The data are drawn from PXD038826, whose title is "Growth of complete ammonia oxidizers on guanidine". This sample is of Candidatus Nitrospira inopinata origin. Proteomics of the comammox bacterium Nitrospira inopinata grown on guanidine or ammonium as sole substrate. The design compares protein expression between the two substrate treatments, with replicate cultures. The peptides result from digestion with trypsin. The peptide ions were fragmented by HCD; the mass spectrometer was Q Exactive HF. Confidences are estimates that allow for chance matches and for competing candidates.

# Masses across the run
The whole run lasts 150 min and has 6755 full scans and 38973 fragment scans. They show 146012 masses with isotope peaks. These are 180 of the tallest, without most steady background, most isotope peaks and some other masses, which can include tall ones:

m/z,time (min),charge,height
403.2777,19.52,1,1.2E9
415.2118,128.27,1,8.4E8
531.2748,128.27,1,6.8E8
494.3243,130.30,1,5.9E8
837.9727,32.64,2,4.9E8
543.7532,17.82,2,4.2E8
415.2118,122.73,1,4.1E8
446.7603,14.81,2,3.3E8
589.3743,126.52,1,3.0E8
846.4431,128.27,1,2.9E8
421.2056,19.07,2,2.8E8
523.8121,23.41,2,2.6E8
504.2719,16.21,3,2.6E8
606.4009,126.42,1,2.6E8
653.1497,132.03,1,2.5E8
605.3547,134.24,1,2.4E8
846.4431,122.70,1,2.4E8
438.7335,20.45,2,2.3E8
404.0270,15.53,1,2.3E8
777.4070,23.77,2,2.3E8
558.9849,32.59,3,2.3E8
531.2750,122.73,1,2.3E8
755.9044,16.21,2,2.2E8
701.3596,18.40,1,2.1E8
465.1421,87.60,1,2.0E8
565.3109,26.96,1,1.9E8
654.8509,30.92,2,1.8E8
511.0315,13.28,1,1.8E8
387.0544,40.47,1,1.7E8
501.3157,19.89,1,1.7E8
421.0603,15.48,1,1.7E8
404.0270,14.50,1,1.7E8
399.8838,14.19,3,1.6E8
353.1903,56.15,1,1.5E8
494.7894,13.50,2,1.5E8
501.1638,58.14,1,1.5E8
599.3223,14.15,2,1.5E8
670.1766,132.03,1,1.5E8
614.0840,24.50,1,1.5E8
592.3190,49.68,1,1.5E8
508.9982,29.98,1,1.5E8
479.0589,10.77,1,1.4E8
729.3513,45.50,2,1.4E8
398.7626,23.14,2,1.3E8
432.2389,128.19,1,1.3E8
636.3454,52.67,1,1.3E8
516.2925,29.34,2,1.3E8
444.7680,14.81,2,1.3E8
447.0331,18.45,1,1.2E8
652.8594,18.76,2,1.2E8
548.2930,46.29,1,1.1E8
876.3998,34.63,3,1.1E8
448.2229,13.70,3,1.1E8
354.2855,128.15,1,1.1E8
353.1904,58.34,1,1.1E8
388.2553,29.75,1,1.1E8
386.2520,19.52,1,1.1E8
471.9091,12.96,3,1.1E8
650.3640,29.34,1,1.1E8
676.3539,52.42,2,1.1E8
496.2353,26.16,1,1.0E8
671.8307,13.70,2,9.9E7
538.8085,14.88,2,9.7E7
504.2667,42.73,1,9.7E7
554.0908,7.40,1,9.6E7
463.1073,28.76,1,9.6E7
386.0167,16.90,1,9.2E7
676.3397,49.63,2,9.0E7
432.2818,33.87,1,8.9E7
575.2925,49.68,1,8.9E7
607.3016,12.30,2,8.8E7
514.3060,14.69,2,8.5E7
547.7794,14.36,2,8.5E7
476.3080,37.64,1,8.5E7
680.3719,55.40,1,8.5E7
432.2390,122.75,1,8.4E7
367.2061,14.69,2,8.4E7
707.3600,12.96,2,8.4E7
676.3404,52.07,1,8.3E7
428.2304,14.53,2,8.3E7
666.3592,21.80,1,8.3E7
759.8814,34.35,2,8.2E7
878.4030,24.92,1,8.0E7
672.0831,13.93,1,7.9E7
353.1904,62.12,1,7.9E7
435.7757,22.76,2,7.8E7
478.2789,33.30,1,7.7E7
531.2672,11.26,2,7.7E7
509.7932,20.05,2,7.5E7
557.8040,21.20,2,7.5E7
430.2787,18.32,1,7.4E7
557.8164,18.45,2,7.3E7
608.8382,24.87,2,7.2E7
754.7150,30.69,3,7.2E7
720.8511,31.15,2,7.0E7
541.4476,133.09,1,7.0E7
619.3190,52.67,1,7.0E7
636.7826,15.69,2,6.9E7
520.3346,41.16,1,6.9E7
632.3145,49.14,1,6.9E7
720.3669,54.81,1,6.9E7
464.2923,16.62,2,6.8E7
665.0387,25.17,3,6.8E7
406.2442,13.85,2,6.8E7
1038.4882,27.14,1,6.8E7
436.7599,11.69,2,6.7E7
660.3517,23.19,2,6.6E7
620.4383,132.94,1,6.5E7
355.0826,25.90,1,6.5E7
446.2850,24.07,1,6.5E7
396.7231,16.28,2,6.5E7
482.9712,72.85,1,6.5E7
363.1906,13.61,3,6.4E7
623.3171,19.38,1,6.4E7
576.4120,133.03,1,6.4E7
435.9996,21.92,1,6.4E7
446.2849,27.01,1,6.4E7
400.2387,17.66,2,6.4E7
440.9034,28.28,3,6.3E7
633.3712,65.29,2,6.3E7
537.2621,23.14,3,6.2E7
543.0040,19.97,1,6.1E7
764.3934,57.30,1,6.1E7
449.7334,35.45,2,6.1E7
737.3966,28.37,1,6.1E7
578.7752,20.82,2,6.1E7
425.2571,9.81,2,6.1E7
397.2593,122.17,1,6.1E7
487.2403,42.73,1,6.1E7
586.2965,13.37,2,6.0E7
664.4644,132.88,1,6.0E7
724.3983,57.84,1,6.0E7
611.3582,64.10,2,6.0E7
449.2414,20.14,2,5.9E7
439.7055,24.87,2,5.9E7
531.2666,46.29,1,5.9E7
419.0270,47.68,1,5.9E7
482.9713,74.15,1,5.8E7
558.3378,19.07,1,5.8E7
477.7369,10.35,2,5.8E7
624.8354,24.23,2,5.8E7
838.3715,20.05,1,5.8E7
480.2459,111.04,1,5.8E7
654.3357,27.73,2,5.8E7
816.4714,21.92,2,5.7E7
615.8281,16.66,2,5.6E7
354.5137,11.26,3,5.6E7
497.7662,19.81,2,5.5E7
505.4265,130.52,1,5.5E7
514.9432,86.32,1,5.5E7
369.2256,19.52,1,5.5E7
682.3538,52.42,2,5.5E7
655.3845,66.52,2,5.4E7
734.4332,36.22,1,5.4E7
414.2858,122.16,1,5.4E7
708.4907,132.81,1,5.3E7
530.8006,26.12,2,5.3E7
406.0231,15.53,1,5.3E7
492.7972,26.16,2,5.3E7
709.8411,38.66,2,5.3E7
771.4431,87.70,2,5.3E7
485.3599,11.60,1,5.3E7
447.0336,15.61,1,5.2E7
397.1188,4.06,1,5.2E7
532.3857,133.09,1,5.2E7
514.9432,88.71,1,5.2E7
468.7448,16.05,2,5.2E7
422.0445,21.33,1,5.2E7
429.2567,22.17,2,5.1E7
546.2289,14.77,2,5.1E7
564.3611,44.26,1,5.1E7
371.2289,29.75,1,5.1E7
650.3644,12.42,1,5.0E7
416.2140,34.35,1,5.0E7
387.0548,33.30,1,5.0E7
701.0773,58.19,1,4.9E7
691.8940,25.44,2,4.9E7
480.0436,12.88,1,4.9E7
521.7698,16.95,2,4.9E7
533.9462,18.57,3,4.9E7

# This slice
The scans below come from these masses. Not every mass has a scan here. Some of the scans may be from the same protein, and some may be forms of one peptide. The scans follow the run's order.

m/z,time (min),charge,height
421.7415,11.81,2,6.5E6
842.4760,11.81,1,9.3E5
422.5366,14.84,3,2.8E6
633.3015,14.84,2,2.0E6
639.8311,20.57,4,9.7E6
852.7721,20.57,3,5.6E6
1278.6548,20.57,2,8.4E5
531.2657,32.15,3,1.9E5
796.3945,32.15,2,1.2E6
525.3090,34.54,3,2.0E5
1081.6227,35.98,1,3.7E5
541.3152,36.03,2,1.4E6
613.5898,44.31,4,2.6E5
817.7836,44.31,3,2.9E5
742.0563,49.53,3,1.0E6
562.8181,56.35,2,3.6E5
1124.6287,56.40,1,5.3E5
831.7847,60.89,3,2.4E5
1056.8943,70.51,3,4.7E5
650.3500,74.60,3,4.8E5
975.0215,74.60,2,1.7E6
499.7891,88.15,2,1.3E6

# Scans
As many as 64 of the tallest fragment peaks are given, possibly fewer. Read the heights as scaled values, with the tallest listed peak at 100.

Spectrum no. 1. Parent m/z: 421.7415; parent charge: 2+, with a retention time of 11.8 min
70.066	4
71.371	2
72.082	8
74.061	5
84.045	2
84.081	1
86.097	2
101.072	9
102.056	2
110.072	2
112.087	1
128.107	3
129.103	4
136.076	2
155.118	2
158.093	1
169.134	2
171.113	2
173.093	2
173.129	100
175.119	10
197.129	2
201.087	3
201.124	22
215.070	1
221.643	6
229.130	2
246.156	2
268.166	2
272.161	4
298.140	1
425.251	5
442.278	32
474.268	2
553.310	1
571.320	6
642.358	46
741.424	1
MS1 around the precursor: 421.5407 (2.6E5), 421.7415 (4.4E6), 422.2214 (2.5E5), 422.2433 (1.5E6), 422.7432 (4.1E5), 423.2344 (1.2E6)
Candidates, best first:
1. TVAEPVAR [99%]
From: Putative Universal stress protein (NITINOP_2626, A0A0S4KWP8, Candidatus Nitrospira)
Fragment matches:
| m/z | ion |
|---|---|
| 175.12 | y(1) |
| 246.16 | y(2) |
| 442.28 | y(4) |
| 221.64 | y(4)^2 |
| 571.32 | y(5) |
| 642.36 | y(6) |
| 741.42 | y(7) |
| 201.12 | b(2) |
| 272.16 | b(3) |
| 158.09 | y(1)-NH3 |
| 229.13 | y(2)-NH3 |
| 425.25 | y(4)-NH3 |
| 553.31 | y(5)-H2O |
| 74.06 | a(1) |
| 173.13 | a(2) |
| 169.13 | internal-PV-CO |
| 171.11 | internal-VA |
| 173.09 | internal-AE-CO |
| 197.13 | internal-PV |
| 201.09 | internal-AE |
| 268.17 | internal-PVA |
| 298.14 | internal-AEP |
| 70.07 | Imm-P |
| 72.08 | Imm-V |
| 84.05 | Imm-E-H2O |
| 102.06 | Imm-E |
| 112.09 | Imm-R-NH3 |

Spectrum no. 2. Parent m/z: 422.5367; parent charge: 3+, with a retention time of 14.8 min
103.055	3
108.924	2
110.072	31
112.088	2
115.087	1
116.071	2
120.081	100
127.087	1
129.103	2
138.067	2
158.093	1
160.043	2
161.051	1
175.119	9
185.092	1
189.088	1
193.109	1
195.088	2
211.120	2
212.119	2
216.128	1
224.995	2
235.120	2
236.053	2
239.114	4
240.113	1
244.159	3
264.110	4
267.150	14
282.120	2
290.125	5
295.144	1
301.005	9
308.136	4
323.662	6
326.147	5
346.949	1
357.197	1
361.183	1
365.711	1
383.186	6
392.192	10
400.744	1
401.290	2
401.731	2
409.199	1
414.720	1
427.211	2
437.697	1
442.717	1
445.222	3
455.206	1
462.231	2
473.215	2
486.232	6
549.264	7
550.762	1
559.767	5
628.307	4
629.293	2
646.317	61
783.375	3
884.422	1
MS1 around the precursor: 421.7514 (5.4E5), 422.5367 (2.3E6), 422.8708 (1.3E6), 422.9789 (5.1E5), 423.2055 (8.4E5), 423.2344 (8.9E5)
Candidates, best first:
1. FFSTHPSTGER [99%]
From: Putative Peptidase M48, Ste24p (Modular protein) (NITINOP_0597, A0A0S4KT78, Candidatus Nitrospira)
Fragment matches:
| m/z | ion |
|---|---|
| 175.12 | y(1) |
| 361.18 | y(3) |
| 462.23 | y(4) |
| 549.26 | y(5) |
| 646.32 | y(6) |
| 323.66 | y(6)^2 |
| 783.38 | y(7) |
| 392.19 | y(7)^2 |
| 884.42 | y(8) |
| 442.72 | y(8)^2 |
| 486.23 | y(9)^2 |
| 559.77 | y(10)^2 |
| 295.14 | b(2) |
| 158.09 | y(1)-NH3 |
| 628.31 | y(6)-H2O |
| 629.29 | y(6)-NH3 |
| 383.19 | y(7)-H2O^2 |
| 550.76 | y(10)-H2O^2 |
| 267.15 | a(2) |
| 185.09 | internal-PS |
| 189.09 | internal-ST |
| 211.12 | internal-TH-CO |
| 235.12 | internal-HP |
| 239.11 | internal-TH |
| 308.14 | internal-STH-H2O |
| 326.15 | internal-STH |
| 473.22 | internal-FSTH |
| 110.07 | Imm-H |
| 112.09 | Imm-R-NH3 |
| 120.08 | Imm-F |

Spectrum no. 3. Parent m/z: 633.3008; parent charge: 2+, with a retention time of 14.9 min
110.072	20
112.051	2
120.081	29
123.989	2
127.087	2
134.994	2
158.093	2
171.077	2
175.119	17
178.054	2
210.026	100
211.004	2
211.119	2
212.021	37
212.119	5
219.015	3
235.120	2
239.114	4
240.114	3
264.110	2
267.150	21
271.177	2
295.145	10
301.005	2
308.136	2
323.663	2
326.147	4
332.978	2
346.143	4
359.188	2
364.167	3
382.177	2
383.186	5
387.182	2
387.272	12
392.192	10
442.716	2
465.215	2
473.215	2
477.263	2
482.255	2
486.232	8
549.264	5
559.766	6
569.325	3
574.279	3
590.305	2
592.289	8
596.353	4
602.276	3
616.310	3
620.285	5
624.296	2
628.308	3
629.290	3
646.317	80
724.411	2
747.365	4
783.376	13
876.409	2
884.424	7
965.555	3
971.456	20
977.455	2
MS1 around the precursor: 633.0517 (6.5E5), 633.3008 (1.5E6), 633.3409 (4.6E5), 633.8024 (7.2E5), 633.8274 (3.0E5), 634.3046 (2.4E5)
The same neutral mass as scan 2, in a different charge state and at about the same time. Shared peaks include that scan's y(6), y(6)^2, y(7), y(7)^2, y(8), y(8)^2, y(9)^2 and y(10)^2.
Candidates, best first:
1. FFSTHPSTGER [99%]
From: Putative Peptidase M48, Ste24p (Modular protein) (NITINOP_0597, A0A0S4KT78, Candidatus Nitrospira)
Fragment matches:
| m/z | ion |
|---|---|
| 175.12 | y(1) |
| 549.26 | y(5) |
| 646.32 | y(6) |
| 323.66 | y(6)^2 |
| 783.38 | y(7) |
| 392.19 | y(7)^2 |
| 884.42 | y(8) |
| 442.72 | y(8)^2 |
| 971.46 | y(9) |
| 486.23 | y(9)^2 |
| 559.77 | y(10)^2 |
| 295.15 | b(2) |
| 382.18 | b(3) |
| 620.29 | b(5) |
| 158.09 | y(1)-NH3 |
| 628.31 | y(6)-H2O |
| 629.29 | y(6)-NH3 |
| 383.19 | y(7)-H2O^2 |
| 364.17 | b(3)-H2O |
| 465.22 | b(4)-H2O |
| 602.28 | b(5)-H2O |
| 267.15 | a(2) |
| 592.29 | a(5) |
| 624.30 | prec-H2O^2 |
| 211.12 | internal-TH-CO |
| 235.12 | internal-HP |
| 239.11 | internal-TH |
| 308.14 | internal-STH-H2O |
| 326.15 | internal-STH |
| 473.22 | internal-FSTH |
| 110.07 | Imm-H |
| 120.08 | Imm-F |

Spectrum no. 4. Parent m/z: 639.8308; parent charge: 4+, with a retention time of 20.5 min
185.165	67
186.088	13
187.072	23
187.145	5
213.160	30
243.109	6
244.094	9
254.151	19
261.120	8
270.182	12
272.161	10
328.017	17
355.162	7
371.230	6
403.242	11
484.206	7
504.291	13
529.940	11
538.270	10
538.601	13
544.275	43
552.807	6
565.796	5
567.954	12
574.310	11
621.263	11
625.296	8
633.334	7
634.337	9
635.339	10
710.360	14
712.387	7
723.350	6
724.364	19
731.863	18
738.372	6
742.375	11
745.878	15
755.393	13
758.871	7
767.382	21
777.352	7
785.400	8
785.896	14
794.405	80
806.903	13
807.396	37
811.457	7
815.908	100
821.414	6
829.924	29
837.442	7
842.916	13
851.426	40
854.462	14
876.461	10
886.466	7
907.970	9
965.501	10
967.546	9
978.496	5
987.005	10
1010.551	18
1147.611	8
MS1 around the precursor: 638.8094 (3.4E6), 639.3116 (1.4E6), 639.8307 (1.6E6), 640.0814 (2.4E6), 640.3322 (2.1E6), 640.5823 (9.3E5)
Candidates, best first:
1. VLGEGQGTIAPAGEEHGVVNHTGK[Carbamyl]R [85%]
2. another sequence or form [15%]
From: Cupin type-2 domain-containing protein (NITINOP_2169, A0A0S4KSX8, Candidatus Nitrospira)
Fragment matches:
| m/z | ion |
|---|---|
| 403.24 | y(3) |
| 504.29 | y(4) |
| 755.39 | y(6) |
| 854.46 | y(7) |
| 1010.55 | y(9) |
| 1147.61 | y(10) |
| 574.31 | y(10)^2 |
| 731.86 | y(13)^2 |
| 767.38 | y(14)^2 |
| 815.91 | y(15)^2 |
| 544.28 | y(15)^3 |
| 851.43 | y(16)^2 |
| 567.95 | y(16)^3 |
| 907.97 | y(17)^2 |
| 987.01 | y(19)^2 |
| 213.16 | b(2) |
| 270.18 | b(3) |
| 742.38 | b(8) |
| 738.37 | y(6)-NH3 |
| 565.80 | y(10)-NH3^2 |
| 723.35 | y(13)-NH3^2 |
| 758.87 | y(14)-NH3^2 |
| 806.90 | y(15)-H2O^2 |
| 807.40 | y(15)-NH3^2 |
| 978.50 | y(19)-NH3^2 |
| 724.36 | b(8)-H2O |
| 837.44 | b(9)-H2O |
| 842.92 | b(18)-H2O^2 |
| 185.17 | a(2) |
| 186.09 | internal-GQ |
| 187.07 | internal-GE |
| 243.11 | internal-GQG |
| 244.09 | internal-GEG |
| 254.15 | internal-GTI-H2O |
| 272.16 | internal-GTI |
| 355.16 | internal-PAGE |
| 484.21 | internal-PAGEE |
| 621.26 | internal-PAGEEH |

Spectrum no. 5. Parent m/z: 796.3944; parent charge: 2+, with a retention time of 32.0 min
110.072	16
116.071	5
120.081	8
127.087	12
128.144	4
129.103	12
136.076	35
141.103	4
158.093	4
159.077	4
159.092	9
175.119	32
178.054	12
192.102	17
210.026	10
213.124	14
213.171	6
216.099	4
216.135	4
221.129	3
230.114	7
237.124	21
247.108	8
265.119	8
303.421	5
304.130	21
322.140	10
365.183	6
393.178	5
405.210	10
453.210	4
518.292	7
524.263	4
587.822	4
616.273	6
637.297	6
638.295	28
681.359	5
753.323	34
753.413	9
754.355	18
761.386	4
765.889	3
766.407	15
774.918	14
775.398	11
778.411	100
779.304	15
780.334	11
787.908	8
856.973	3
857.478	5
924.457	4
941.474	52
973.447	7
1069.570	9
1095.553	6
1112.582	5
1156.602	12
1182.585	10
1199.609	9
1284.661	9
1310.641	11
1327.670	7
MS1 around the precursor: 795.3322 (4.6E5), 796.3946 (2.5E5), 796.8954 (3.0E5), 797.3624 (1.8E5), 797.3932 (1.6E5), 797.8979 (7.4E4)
Candidates, best first:
1. YTGASK[Carbamyl]YPYLTER [90%]
From: Putative Peptidase M48, Ste24p (Modular protein) (NITINOP_0597, A0A0S4KT78, Candidatus Nitrospira)
Fragment matches:
| m/z | ion |
|---|---|
| 175.12 | y(1) |
| 405.21 | y(3) |
| 518.29 | y(4) |
| 681.36 | y(5) |
| 778.41 | y(6) |
| 941.47 | y(7) |
| 1112.58 | y(8) |
| 1199.61 | y(9) |
| 1327.67 | y(11) |
| 265.12 | b(2) |
| 322.14 | b(3) |
| 393.18 | b(4) |
| 158.09 | y(1)-NH3 |
| 761.39 | y(6)-NH3 |
| 1095.55 | y(8)-NH3 |
| 1182.59 | y(9)-NH3 |
| 1310.64 | y(11)-NH3 |
| 247.11 | b(2)-H2O |
| 304.13 | b(3)-H2O |
| 237.12 | a(2) |
| 365.18 | a(4) |
| 159.08 | internal-TG |
| 216.10 | internal-GAS |
| 230.11 | internal-TGA |
| 136.08 | Imm-Y |

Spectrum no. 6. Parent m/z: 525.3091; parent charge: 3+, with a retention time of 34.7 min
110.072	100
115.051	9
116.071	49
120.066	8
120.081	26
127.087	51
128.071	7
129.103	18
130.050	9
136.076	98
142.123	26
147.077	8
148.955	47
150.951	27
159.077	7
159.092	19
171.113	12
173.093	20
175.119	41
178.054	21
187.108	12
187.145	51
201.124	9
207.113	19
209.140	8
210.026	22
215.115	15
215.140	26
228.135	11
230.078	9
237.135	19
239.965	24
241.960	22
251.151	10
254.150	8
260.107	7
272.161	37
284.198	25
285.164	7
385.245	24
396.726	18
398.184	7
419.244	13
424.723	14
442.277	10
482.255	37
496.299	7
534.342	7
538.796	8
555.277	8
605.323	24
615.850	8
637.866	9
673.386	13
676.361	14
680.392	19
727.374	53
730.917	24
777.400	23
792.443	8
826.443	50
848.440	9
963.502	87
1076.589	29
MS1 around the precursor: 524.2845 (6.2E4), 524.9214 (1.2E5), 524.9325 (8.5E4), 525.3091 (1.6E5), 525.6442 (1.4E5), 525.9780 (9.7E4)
Candidates, best first:
1. ITGLLIHVGRPETAP [99%]
From: Putative Universal stress protein (NITINOP_2626, A0A0S4KWP8, Candidatus Nitrospira)
Fragment matches:
| m/z | ion |
|---|---|
| 116.07 | y(1) |
| 187.11 | y(2) |
| 727.37 | y(7) |
| 826.44 | y(8) |
| 963.50 | y(9) |
| 482.26 | y(9)^2 |
| 1076.59 | y(10) |
| 538.80 | y(10)^2 |
| 680.39 | y(13)^2 |
| 730.92 | y(14)^2 |
| 215.14 | b(2) |
| 272.16 | b(3) |
| 385.25 | b(4) |
| 254.15 | b(3)-H2O |
| 187.15 | a(2) |
| 159.08 | internal-TG |
| 171.11 | internal-GL |
| 173.09 | internal-TA |
| 209.14 | internal-HV-CO |
| 237.14 | internal-HV |
| 251.15 | internal-IH |
| 284.20 | internal-GLL |
| 110.07 | Imm-H |

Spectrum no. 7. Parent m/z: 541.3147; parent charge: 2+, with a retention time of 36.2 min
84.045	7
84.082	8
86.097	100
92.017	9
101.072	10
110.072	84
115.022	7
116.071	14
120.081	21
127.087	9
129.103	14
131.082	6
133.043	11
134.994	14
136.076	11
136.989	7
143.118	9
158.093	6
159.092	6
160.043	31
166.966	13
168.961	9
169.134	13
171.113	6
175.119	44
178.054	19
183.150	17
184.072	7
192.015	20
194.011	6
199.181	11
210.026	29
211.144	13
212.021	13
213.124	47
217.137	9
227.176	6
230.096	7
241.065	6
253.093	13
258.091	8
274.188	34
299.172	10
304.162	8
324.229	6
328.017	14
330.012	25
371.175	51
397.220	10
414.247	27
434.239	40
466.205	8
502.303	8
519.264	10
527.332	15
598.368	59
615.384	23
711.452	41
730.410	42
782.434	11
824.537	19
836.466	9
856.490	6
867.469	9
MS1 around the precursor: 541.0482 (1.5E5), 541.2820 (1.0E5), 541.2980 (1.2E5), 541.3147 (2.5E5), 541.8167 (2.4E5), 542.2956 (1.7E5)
Candidates, best first:
1. C[Carbamidomethyl]PLLAIPAAR [99%]
From: Putative Universal stress protein (NITINOP_2626, A0A0S4KWP8, Candidatus Nitrospira)
Fragment matches:
| m/z | ion |
|---|---|
| 175.12 | y(1) |
| 414.25 | y(4) |
| 527.33 | y(5) |
| 598.37 | y(6) |
| 711.45 | y(7) |
| 824.54 | y(8) |
| 258.09 | b(2) |
| 371.18 | b(3) |
| 836.47 | b(8) |
| 158.09 | y(1)-NH3 |
| 397.22 | y(4)-NH3 |
| 133.04 | a(1) |
| 230.10 | a(2) |
| 324.23 | internal-PLL |
| 86.10 | Imm-L/I |

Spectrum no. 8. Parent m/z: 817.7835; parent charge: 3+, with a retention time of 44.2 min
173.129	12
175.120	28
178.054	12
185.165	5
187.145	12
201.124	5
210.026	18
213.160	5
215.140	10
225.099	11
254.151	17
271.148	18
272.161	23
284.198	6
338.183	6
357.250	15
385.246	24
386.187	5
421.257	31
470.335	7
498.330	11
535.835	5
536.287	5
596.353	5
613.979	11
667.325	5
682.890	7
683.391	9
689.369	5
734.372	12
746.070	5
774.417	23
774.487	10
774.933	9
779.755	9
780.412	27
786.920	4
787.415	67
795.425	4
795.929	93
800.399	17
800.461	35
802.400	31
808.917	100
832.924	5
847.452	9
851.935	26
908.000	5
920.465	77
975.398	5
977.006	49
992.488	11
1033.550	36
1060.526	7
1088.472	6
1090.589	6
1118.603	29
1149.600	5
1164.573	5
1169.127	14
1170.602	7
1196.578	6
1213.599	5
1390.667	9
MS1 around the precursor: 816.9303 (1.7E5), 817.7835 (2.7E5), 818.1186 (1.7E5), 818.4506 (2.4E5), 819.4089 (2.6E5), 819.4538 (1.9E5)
Candidates, best first:
1. ITGLLIHVGRPETAPDLTYPMR isolated at M+1 [99%]
From: Putative Universal stress protein (NITINOP_2626, A0A0S4KWP8, Candidatus Nitrospira)
Fragment matches:
| m/z | ion |
|---|---|
| 175.12 | y(1) |
| 667.33 | y(5) |
| 780.41 | y(6) |
| 992.49 | y(8) |
| 1164.57 | y(10) |
| 1390.67 | y(12) |
| 802.40 | y(14)^2 |
| 851.94 | y(15)^2 |
| 920.47 | y(16)^2 |
| 977.01 | y(17)^2 |
| 1033.55 | y(18)^2 |
| 1118.60 | y(20)^2 |
| 746.07 | y(20)^3 |
| 1169.13 | y(21)^2 |
| 779.76 | y(21)^3 |
| 215.14 | b(2) |
| 272.16 | b(3) |
| 385.25 | b(4) |
| 498.33 | b(5) |
| 386.19 | y(3)-NH3 |
| 254.15 | b(3)-H2O |
| 187.15 | a(2) |
| 357.25 | a(4) |
| 470.34 | a(5) |
| 284.20 | internal-GLL |

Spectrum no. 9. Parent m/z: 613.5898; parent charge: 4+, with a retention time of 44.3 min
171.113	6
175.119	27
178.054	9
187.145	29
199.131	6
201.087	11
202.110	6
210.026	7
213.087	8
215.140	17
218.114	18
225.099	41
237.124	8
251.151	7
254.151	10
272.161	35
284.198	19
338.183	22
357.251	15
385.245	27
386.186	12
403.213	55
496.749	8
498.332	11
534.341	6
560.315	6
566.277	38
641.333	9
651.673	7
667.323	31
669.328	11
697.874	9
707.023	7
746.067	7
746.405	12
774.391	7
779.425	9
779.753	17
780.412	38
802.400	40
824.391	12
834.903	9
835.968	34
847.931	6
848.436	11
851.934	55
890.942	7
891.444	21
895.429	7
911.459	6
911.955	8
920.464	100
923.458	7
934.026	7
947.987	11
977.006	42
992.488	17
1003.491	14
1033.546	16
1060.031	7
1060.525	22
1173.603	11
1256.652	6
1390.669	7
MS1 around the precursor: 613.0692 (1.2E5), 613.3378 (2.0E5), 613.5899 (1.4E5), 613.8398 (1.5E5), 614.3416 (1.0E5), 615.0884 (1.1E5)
Candidates, best first:
1. ITGLLIHVGRPETAPDLTYPMR isolated at M+1 [99%]
From: Putative Universal stress protein (NITINOP_2626, A0A0S4KWP8, Candidatus Nitrospira)
Fragment matches:
| m/z | ion |
|---|---|
| 175.12 | y(1) |
| 403.21 | y(3) |
| 202.11 | y(3)^2 |
| 566.28 | y(4) |
| 667.32 | y(5) |
| 780.41 | y(6) |
| 895.43 | y(7) |
| 992.49 | y(8) |
| 496.75 | y(8)^2 |
| 1390.67 | y(12) |
| 802.40 | y(14)^2 |
| 851.93 | y(15)^2 |
| 920.46 | y(16)^2 |
| 977.01 | y(17)^2 |
| 651.67 | y(17)^3 |
| 1033.55 | y(18)^2 |
| 746.07 | y(20)^3 |
| 779.75 | y(21)^3 |
| 215.14 | b(2) |
| 272.16 | b(3) |
| 385.25 | b(4) |
| 498.33 | b(5) |
| 835.97 | b(16)^2 |
| 386.19 | y(3)-NH3 |
| 911.46 | y(16)-H2O^2 |
| 911.96 | y(16)-NH3^2 |
| 254.15 | b(3)-H2O |
| 934.03 | b(18)-H2O^2 |
| 187.15 | a(2) |
| 357.25 | a(4) |
| 171.11 | internal-GL |
| 213.09 | internal-PD |
| 251.15 | internal-IH |
| 284.20 | internal-GLL |
| 746.41 | y(20)^3 iso1 |

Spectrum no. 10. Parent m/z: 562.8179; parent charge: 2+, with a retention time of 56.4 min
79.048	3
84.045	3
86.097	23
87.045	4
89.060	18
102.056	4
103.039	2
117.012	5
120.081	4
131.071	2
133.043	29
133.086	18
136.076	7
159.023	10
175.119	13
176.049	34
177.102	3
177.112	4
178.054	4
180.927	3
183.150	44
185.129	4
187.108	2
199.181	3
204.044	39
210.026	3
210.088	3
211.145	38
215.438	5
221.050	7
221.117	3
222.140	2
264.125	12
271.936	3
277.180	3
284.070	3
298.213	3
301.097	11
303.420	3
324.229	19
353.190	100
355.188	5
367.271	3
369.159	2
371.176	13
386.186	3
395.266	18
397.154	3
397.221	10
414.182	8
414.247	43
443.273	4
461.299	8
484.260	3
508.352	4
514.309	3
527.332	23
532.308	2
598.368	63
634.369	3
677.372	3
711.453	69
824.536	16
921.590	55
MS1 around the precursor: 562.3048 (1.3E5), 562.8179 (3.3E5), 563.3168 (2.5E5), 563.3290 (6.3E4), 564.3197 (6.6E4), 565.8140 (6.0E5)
Relative to scan 7, the neutral mass is about 43.01 Da heavier. The peaks in common include that scan's y(1), y(4), y(5), y(6), y(7) and y(8). Shifted by that mass: that scan's b(2) to 301.10, b(3) to 414.18.
Candidates, best first:
1. [Carbamyl]-C[Carbamidomethyl]PLLAIPAAR [90%]
From: Putative Universal stress protein (NITINOP_2626, A0A0S4KWP8, Candidatus Nitrospira)
Fragment matches:
| m/z | ion |
|---|---|
| 175.12 | y(1) |
| 414.25 | y(4) |
| 527.33 | y(5) |
| 598.37 | y(6) |
| 711.45 | y(7) |
| 824.54 | y(8) |
| 921.59 | y(9) |
| 461.30 | y(9)^2 |
| 204.04 | b(1) |
| 301.10 | b(2) |
| 414.18 | b(3) |
| 397.22 | y(4)-NH3 |
| 176.05 | a(1) |
| 386.19 | a(3) |
| 183.15 | internal-PL-CO |
| 185.13 | internal-LA |
| 211.15 | internal-PL |
| 298.21 | internal-LLA |
| 324.23 | internal-PLL |
| 395.27 | internal-PLLA |
| 508.35 | internal-PLLAI |
| 86.10 | Imm-L/I |
| 133.04 | Imm-C(cam) |

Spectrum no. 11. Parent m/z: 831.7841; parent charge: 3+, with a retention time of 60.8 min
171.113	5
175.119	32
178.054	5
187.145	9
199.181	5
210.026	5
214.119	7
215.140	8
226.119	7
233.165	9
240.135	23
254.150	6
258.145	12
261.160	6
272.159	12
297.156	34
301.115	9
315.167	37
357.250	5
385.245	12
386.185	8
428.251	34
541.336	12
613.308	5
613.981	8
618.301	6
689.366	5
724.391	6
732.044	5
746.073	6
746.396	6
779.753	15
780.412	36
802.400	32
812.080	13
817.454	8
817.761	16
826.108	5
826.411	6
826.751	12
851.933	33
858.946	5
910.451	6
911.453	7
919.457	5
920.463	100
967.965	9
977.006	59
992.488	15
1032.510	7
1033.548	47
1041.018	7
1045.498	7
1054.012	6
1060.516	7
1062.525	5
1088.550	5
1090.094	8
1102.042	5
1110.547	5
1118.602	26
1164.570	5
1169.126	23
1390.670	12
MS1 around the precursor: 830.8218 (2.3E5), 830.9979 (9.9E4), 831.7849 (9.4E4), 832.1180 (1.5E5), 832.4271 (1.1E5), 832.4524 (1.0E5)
Candidates, best first:
1. [Carbamyl]-ITGLLIHVGRPETAPDLTYPMR [90%]
From: Putative Universal stress protein (NITINOP_2626, A0A0S4KWP8, Candidatus Nitrospira)
Fragment matches:
| m/z | ion |
|---|---|
| 175.12 | y(1) |
| 780.41 | y(6) |
| 992.49 | y(8) |
| 1164.57 | y(10) |
| 1390.67 | y(12) |
| 802.40 | y(14)^2 |
| 851.93 | y(15)^2 |
| 920.46 | y(16)^2 |
| 977.01 | y(17)^2 |
| 1033.55 | y(18)^2 |
| 1090.09 | y(19)^2 |
| 1118.60 | y(20)^2 |
| 746.07 | y(20)^3 |
| 1169.13 | y(21)^2 |
| 779.75 | y(21)^3 |
| 258.15 | b(2) |
| 315.17 | b(3) |
| 428.25 | b(4) |
| 541.34 | b(5) |
| 386.19 | y(3)-NH3 |
| 911.45 | y(16)-H2O^2 |
| 240.14 | b(2)-H2O |
| 297.16 | b(3)-H2O |
| 826.11 | prec-NH3^3 |
| 171.11 | internal-GL |
| 187.15 | internal-LT-CO |
| 215.14 | internal-LT |
| 254.15 | internal-TGL-H2O |
| 272.16 | internal-TGL |
| 385.25 | internal-TGLL |

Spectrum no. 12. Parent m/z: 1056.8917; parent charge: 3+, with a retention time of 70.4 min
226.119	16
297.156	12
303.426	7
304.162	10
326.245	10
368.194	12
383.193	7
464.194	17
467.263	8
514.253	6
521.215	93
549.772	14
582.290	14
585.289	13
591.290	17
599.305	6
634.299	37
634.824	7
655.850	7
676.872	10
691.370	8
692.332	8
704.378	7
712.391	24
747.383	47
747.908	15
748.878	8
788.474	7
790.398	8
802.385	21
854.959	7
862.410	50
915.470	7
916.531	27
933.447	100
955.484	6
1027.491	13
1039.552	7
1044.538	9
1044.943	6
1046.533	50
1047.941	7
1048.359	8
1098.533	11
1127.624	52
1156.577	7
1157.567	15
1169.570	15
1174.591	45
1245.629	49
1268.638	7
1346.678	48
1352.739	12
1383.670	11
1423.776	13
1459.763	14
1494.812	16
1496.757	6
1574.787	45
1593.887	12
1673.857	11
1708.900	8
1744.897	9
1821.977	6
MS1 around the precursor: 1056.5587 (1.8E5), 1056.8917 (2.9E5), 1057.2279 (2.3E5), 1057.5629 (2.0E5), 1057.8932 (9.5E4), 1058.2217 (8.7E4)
Candidates, best first:
1. VLIPVHEQPNPQAAVDLTAQLADLLGC[Carbamidomethyl]ER isolated at M+1 [99%]
From: Putative Universal stress protein (NITINOP_2626, A0A0S4KWP8, Candidatus Nitrospira)
Fragment matches:
| m/z | ion |
|---|---|
| 304.16 | y(2) |
| 464.19 | y(3) |
| 521.22 | y(4) |
| 634.30 | y(5) |
| 747.38 | y(6) |
| 862.41 | y(7) |
| 933.45 | y(8) |
| 1046.53 | y(9) |
| 1174.59 | y(10) |
| 1245.63 | y(11) |
| 1346.68 | y(12) |
| 1459.76 | y(13) |
| 1574.79 | y(14) |
| 1673.86 | y(15) |
| 1744.90 | y(16) |
| 326.25 | b(3) |
| 788.47 | b(7) |
| 916.53 | b(8) |
| 1127.62 | b(10) |
| 1352.74 | b(12) |
| 676.87 | b(12)^2 |
| 1423.78 | b(13) |
| 712.39 | b(13)^2 |
| 1494.81 | b(14) |
| 747.91 | b(14)^2 |
| 1593.89 | b(15) |
| 1708.90 | b(16) |
| 854.96 | b(16)^2 |
| 1821.98 | b(17) |
| 1156.58 | y(10)-H2O |
| 1157.57 | y(10)-NH3 |
| 226.12 | internal-QP |
| 297.16 | internal-PQA |
| 368.19 | internal-PQAA |
| 467.26 | internal-PQAAV |
| 582.29 | internal-PQAAVD |
| 591.29 | internal-PVHEQ |

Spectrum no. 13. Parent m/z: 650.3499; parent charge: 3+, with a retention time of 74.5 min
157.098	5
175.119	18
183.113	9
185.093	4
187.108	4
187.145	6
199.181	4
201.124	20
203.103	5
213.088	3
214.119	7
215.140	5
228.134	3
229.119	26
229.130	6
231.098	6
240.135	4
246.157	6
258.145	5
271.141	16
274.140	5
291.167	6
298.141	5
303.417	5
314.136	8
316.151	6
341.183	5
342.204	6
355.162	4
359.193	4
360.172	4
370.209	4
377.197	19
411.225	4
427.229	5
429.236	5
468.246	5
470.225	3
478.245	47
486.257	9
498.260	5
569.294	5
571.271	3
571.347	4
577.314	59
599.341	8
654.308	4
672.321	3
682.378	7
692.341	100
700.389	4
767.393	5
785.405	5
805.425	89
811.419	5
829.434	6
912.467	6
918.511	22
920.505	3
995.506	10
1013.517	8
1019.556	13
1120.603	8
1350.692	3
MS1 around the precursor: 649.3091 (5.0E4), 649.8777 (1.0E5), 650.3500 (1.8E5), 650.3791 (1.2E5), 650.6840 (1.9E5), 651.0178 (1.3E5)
Candidates, best first:
1. LDLSGLTETTILDVTMAR [99%]
From: VPLPA-CTERM sorting domain-containing protein (NITINOP_0444, A0A0S4KLV6, Candidatus Nitrospira)
Fragment matches:
| m/z | ion |
|---|---|
| 175.12 | y(1) |
| 246.16 | y(2) |
| 377.20 | y(3) |
| 478.25 | y(4) |
| 577.31 | y(5) |
| 692.34 | y(6) |
| 805.43 | y(7) |
| 918.51 | y(8) |
| 1019.56 | y(9) |
| 1120.60 | y(10) |
| 1350.69 | y(12) |
| 229.12 | b(2) |
| 342.20 | b(3) |
| 429.24 | b(4) |
| 486.26 | b(5) |
| 599.34 | b(6) |
| 700.39 | b(7) |
| 829.43 | b(8) |
| 229.13 | y(2)-NH3 |
| 360.17 | y(3)-NH3 |
| 411.23 | b(4)-H2O |
| 468.25 | b(5)-H2O |
| 682.38 | b(7)-H2O |
| 811.42 | b(8)-H2O |
| 912.47 | b(9)-H2O |
| 1013.52 | b(10)-H2O |
| 201.12 | a(2) |
| 571.35 | a(6) |
| 185.09 | internal-TT-H2O |
| 187.15 | internal-LT-CO |
| 203.10 | internal-TT |
| 213.09 | internal-TE-H2O |
| 215.14 | internal-LT |
| 231.10 | internal-TE |
| 240.14 | internal-LSG-H2O |
| 258.15 | internal-LSG |
| 298.14 | internal-DLS-H2O |
| 316.15 | internal-DLS |
| 359.19 | internal-SGLT |

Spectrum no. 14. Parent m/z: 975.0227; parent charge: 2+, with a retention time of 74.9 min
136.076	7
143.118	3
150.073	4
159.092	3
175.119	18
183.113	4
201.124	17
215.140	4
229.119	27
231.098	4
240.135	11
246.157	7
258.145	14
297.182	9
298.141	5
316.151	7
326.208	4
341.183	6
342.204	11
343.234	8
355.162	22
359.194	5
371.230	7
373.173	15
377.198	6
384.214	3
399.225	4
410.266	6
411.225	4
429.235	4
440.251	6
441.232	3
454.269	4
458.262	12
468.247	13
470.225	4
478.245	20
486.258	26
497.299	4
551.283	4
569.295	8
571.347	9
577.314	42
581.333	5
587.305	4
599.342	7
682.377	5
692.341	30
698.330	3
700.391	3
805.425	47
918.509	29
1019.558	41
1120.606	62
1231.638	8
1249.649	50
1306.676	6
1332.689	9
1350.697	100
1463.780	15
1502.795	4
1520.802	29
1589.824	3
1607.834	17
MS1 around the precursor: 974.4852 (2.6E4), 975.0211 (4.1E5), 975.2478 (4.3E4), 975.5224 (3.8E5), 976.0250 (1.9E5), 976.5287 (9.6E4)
Same neutral mass as scan 13, in a different charge state and at about the same time. The peaks in common include that scan's y(4), y(5), y(6), y(7), y(8), y(9), y(10) and y(12).
Candidates, best first:
1. LDLSGLTETTILDVTMAR [99%]
From: VPLPA-CTERM sorting domain-containing protein (NITINOP_0444, A0A0S4KLV6, Candidatus Nitrospira)
Fragment matches:
| m/z | ion |
|---|---|
| 175.12 | y(1) |
| 246.16 | y(2) |
| 377.20 | y(3) |
| 478.25 | y(4) |
| 577.31 | y(5) |
| 692.34 | y(6) |
| 805.43 | y(7) |
| 918.51 | y(8) |
| 1019.56 | y(9) |
| 1120.61 | y(10) |
| 1249.65 | y(11) |
| 1350.70 | y(12) |
| 1463.78 | y(13) |
| 1520.80 | y(14) |
| 1607.83 | y(15) |
| 229.12 | b(2) |
| 342.20 | b(3) |
| 429.24 | b(4) |
| 486.26 | b(5) |
| 599.34 | b(6) |
| 700.39 | b(7) |
| 1231.64 | y(11)-H2O |
| 1332.69 | y(12)-H2O |
| 1502.80 | y(14)-H2O |
| 1589.82 | y(15)-H2O |
| 411.23 | b(4)-H2O |
| 468.25 | b(5)-H2O |
| 581.33 | b(6)-H2O |
| 682.38 | b(7)-H2O |
| 201.12 | a(2) |
| 458.26 | a(5) |
| 571.35 | a(6) |
| 215.14 | internal-LT |
| 231.10 | internal-TE |
| 240.14 | internal-LSG-H2O |
| 258.15 | internal-LSG |
| 298.14 | internal-DLS-H2O |
| 316.15 | internal-DLS |
| 359.19 | internal-SGLT |
| 371.23 | internal-LSGL |
| 373.17 | internal-DLSG |

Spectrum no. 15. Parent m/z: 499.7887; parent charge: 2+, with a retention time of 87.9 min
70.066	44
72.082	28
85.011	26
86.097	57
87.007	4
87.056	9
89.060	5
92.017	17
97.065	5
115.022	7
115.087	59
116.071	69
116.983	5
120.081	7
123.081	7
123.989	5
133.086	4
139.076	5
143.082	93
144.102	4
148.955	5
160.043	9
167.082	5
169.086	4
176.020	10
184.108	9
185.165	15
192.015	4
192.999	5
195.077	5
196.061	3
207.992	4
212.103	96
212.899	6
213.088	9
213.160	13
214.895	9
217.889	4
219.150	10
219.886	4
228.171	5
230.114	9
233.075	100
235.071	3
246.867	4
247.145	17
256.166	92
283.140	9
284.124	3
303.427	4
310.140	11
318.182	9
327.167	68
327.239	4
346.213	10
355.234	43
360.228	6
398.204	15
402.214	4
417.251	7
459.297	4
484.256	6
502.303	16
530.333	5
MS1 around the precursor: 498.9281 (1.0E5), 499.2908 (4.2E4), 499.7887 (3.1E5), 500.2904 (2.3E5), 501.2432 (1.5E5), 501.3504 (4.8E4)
Candidates, best first:
1. [Carbamyl]-VLVFVAPNP [90%]
From: Cupin type-2 domain-containing protein (NITINOP_2169, A0A0S4KSX8, Candidatus Nitrospira)
Fragment matches:
| m/z | ion |
|---|---|
| 116.07 | y(1) |
| 230.11 | y(2) |
| 327.17 | y(3) |
| 398.20 | y(4) |
| 143.08 | b(1) |
| 256.17 | b(2) |
| 355.23 | b(3) |
| 502.30 | b(4) |
| 212.10 | y(2)-H2O |
| 213.09 | y(2)-NH3 |
| 310.14 | y(3)-NH3 |
| 115.09 | a(1) |
| 228.17 | a(2) |
| 327.24 | a(3) |
| 185.17 | internal-LV-CO |
| 213.16 | internal-LV |
| 219.15 | internal-VF-CO |
| 247.15 | internal-VF |
| 283.14 | internal-APN |
| 318.18 | internal-FVA |
| 346.21 | internal-VFV |
| 360.23 | internal-LVF |
| 417.25 | internal-VFVA |
| 459.30 | internal-LVFV |
| 70.07 | Imm-P |
| 72.08 | Imm-V |
| 86.10 | Imm-L/I |
| 87.06 | Imm-N |
| 120.08 | Imm-F |

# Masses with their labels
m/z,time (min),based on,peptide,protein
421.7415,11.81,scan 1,TVAEPVAR,Putative Universal stress protein (A0A0S4KWP8)
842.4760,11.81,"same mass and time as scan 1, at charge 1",TVAEPVAR,Putative Universal stress protein (A0A0S4KWP8)
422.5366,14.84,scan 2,FFSTHPSTGER,"Putative Peptidase M48, Ste24p (Modular protein) (A0A0S4KT78)"
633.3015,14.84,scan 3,FFSTHPSTGER,"Putative Peptidase M48, Ste24p (Modular protein) (A0A0S4KT78)"
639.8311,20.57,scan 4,VLGEGQGTIAPAGEEHGVVNHTGK[Carbamyl]R,Cupin type-2 domain-containing protein (A0A0S4KSX8)
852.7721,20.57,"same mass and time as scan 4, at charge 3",VLGEGQGTIAPAGEEHGVVNHTGK[Carbamyl]R,Cupin type-2 domain-containing protein (A0A0S4KSX8)
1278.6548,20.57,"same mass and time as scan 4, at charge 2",VLGEGQGTIAPAGEEHGVVNHTGK[Carbamyl]R,Cupin type-2 domain-containing protein (A0A0S4KSX8)
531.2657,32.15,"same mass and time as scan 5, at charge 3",YTGASK[Carbamyl]YPYLTER,"Putative Peptidase M48, Ste24p (Modular protein) (A0A0S4KT78)"
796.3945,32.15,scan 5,YTGASK[Carbamyl]YPYLTER,"Putative Peptidase M48, Ste24p (Modular protein) (A0A0S4KT78)"
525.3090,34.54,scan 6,ITGLLIHVGRPETAP,Putative Universal stress protein (A0A0S4KWP8)
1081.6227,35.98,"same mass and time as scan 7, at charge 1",C[Carbamidomethyl]PLLAIPAAR,Putative Universal stress protein (A0A0S4KWP8)
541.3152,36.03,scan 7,C[Carbamidomethyl]PLLAIPAAR,Putative Universal stress protein (A0A0S4KWP8)
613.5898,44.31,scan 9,ITGLLIHVGRPETAPDLTYPMR isolated at M+1,Putative Universal stress protein (A0A0S4KWP8)
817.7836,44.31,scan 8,ITGLLIHVGRPETAPDLTYPMR isolated at M+1,Putative Universal stress protein (A0A0S4KWP8)
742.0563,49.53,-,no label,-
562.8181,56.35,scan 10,[Carbamyl]-C[Carbamidomethyl]PLLAIPAAR,Putative Universal stress protein (A0A0S4KWP8)
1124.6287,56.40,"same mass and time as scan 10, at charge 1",[Carbamyl]-C[Carbamidomethyl]PLLAIPAAR,Putative Universal stress protein (A0A0S4KWP8)
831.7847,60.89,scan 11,[Carbamyl]-ITGLLIHVGRPETAPDLTYPMR,Putative Universal stress protein (A0A0S4KWP8)
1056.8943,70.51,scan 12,VLIPVHEQPNPQAAVDLTAQLADLLGC[Carbamidomethyl]ER isolated at M+1,Putative Universal stress protein (A0A0S4KWP8)
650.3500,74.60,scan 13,LDLSGLTETTILDVTMAR,VPLPA-CTERM sorting domain-containing protein (A0A0S4KLV6)
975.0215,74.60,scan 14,LDLSGLTETTILDVTMAR,VPLPA-CTERM sorting domain-containing protein (A0A0S4KLV6)
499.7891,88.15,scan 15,[Carbamyl]-VLVFVAPNP,Cupin type-2 domain-containing protein (A0A0S4KSX8)

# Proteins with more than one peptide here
- Scans 1, 6, 7, 8, 9, 10, 11 and 12: 5 peptides of Putative Universal stress protein (NITINOP_2626, A0A0S4KWP8, Candidatus Nitrospira). These scans cover residues 134-141, 170-220 and 278-287 of its 287 residues.
- Scans 2, 3 and 5: 2 peptides of Putative Peptidase M48, Ste24p (Modular protein) (NITINOP_0597, A0A0S4KT78, Candidatus Nitrospira). These scans cover residues 283-293 and 304-316 of its 324 residues.
- Scans 4 and 15: 2 peptides of Cupin type-2 domain-containing protein (NITINOP_2169, A0A0S4KSX8, Candidatus Nitrospira). These scans cover residues 70-94 and 97-105 of its 105 residues.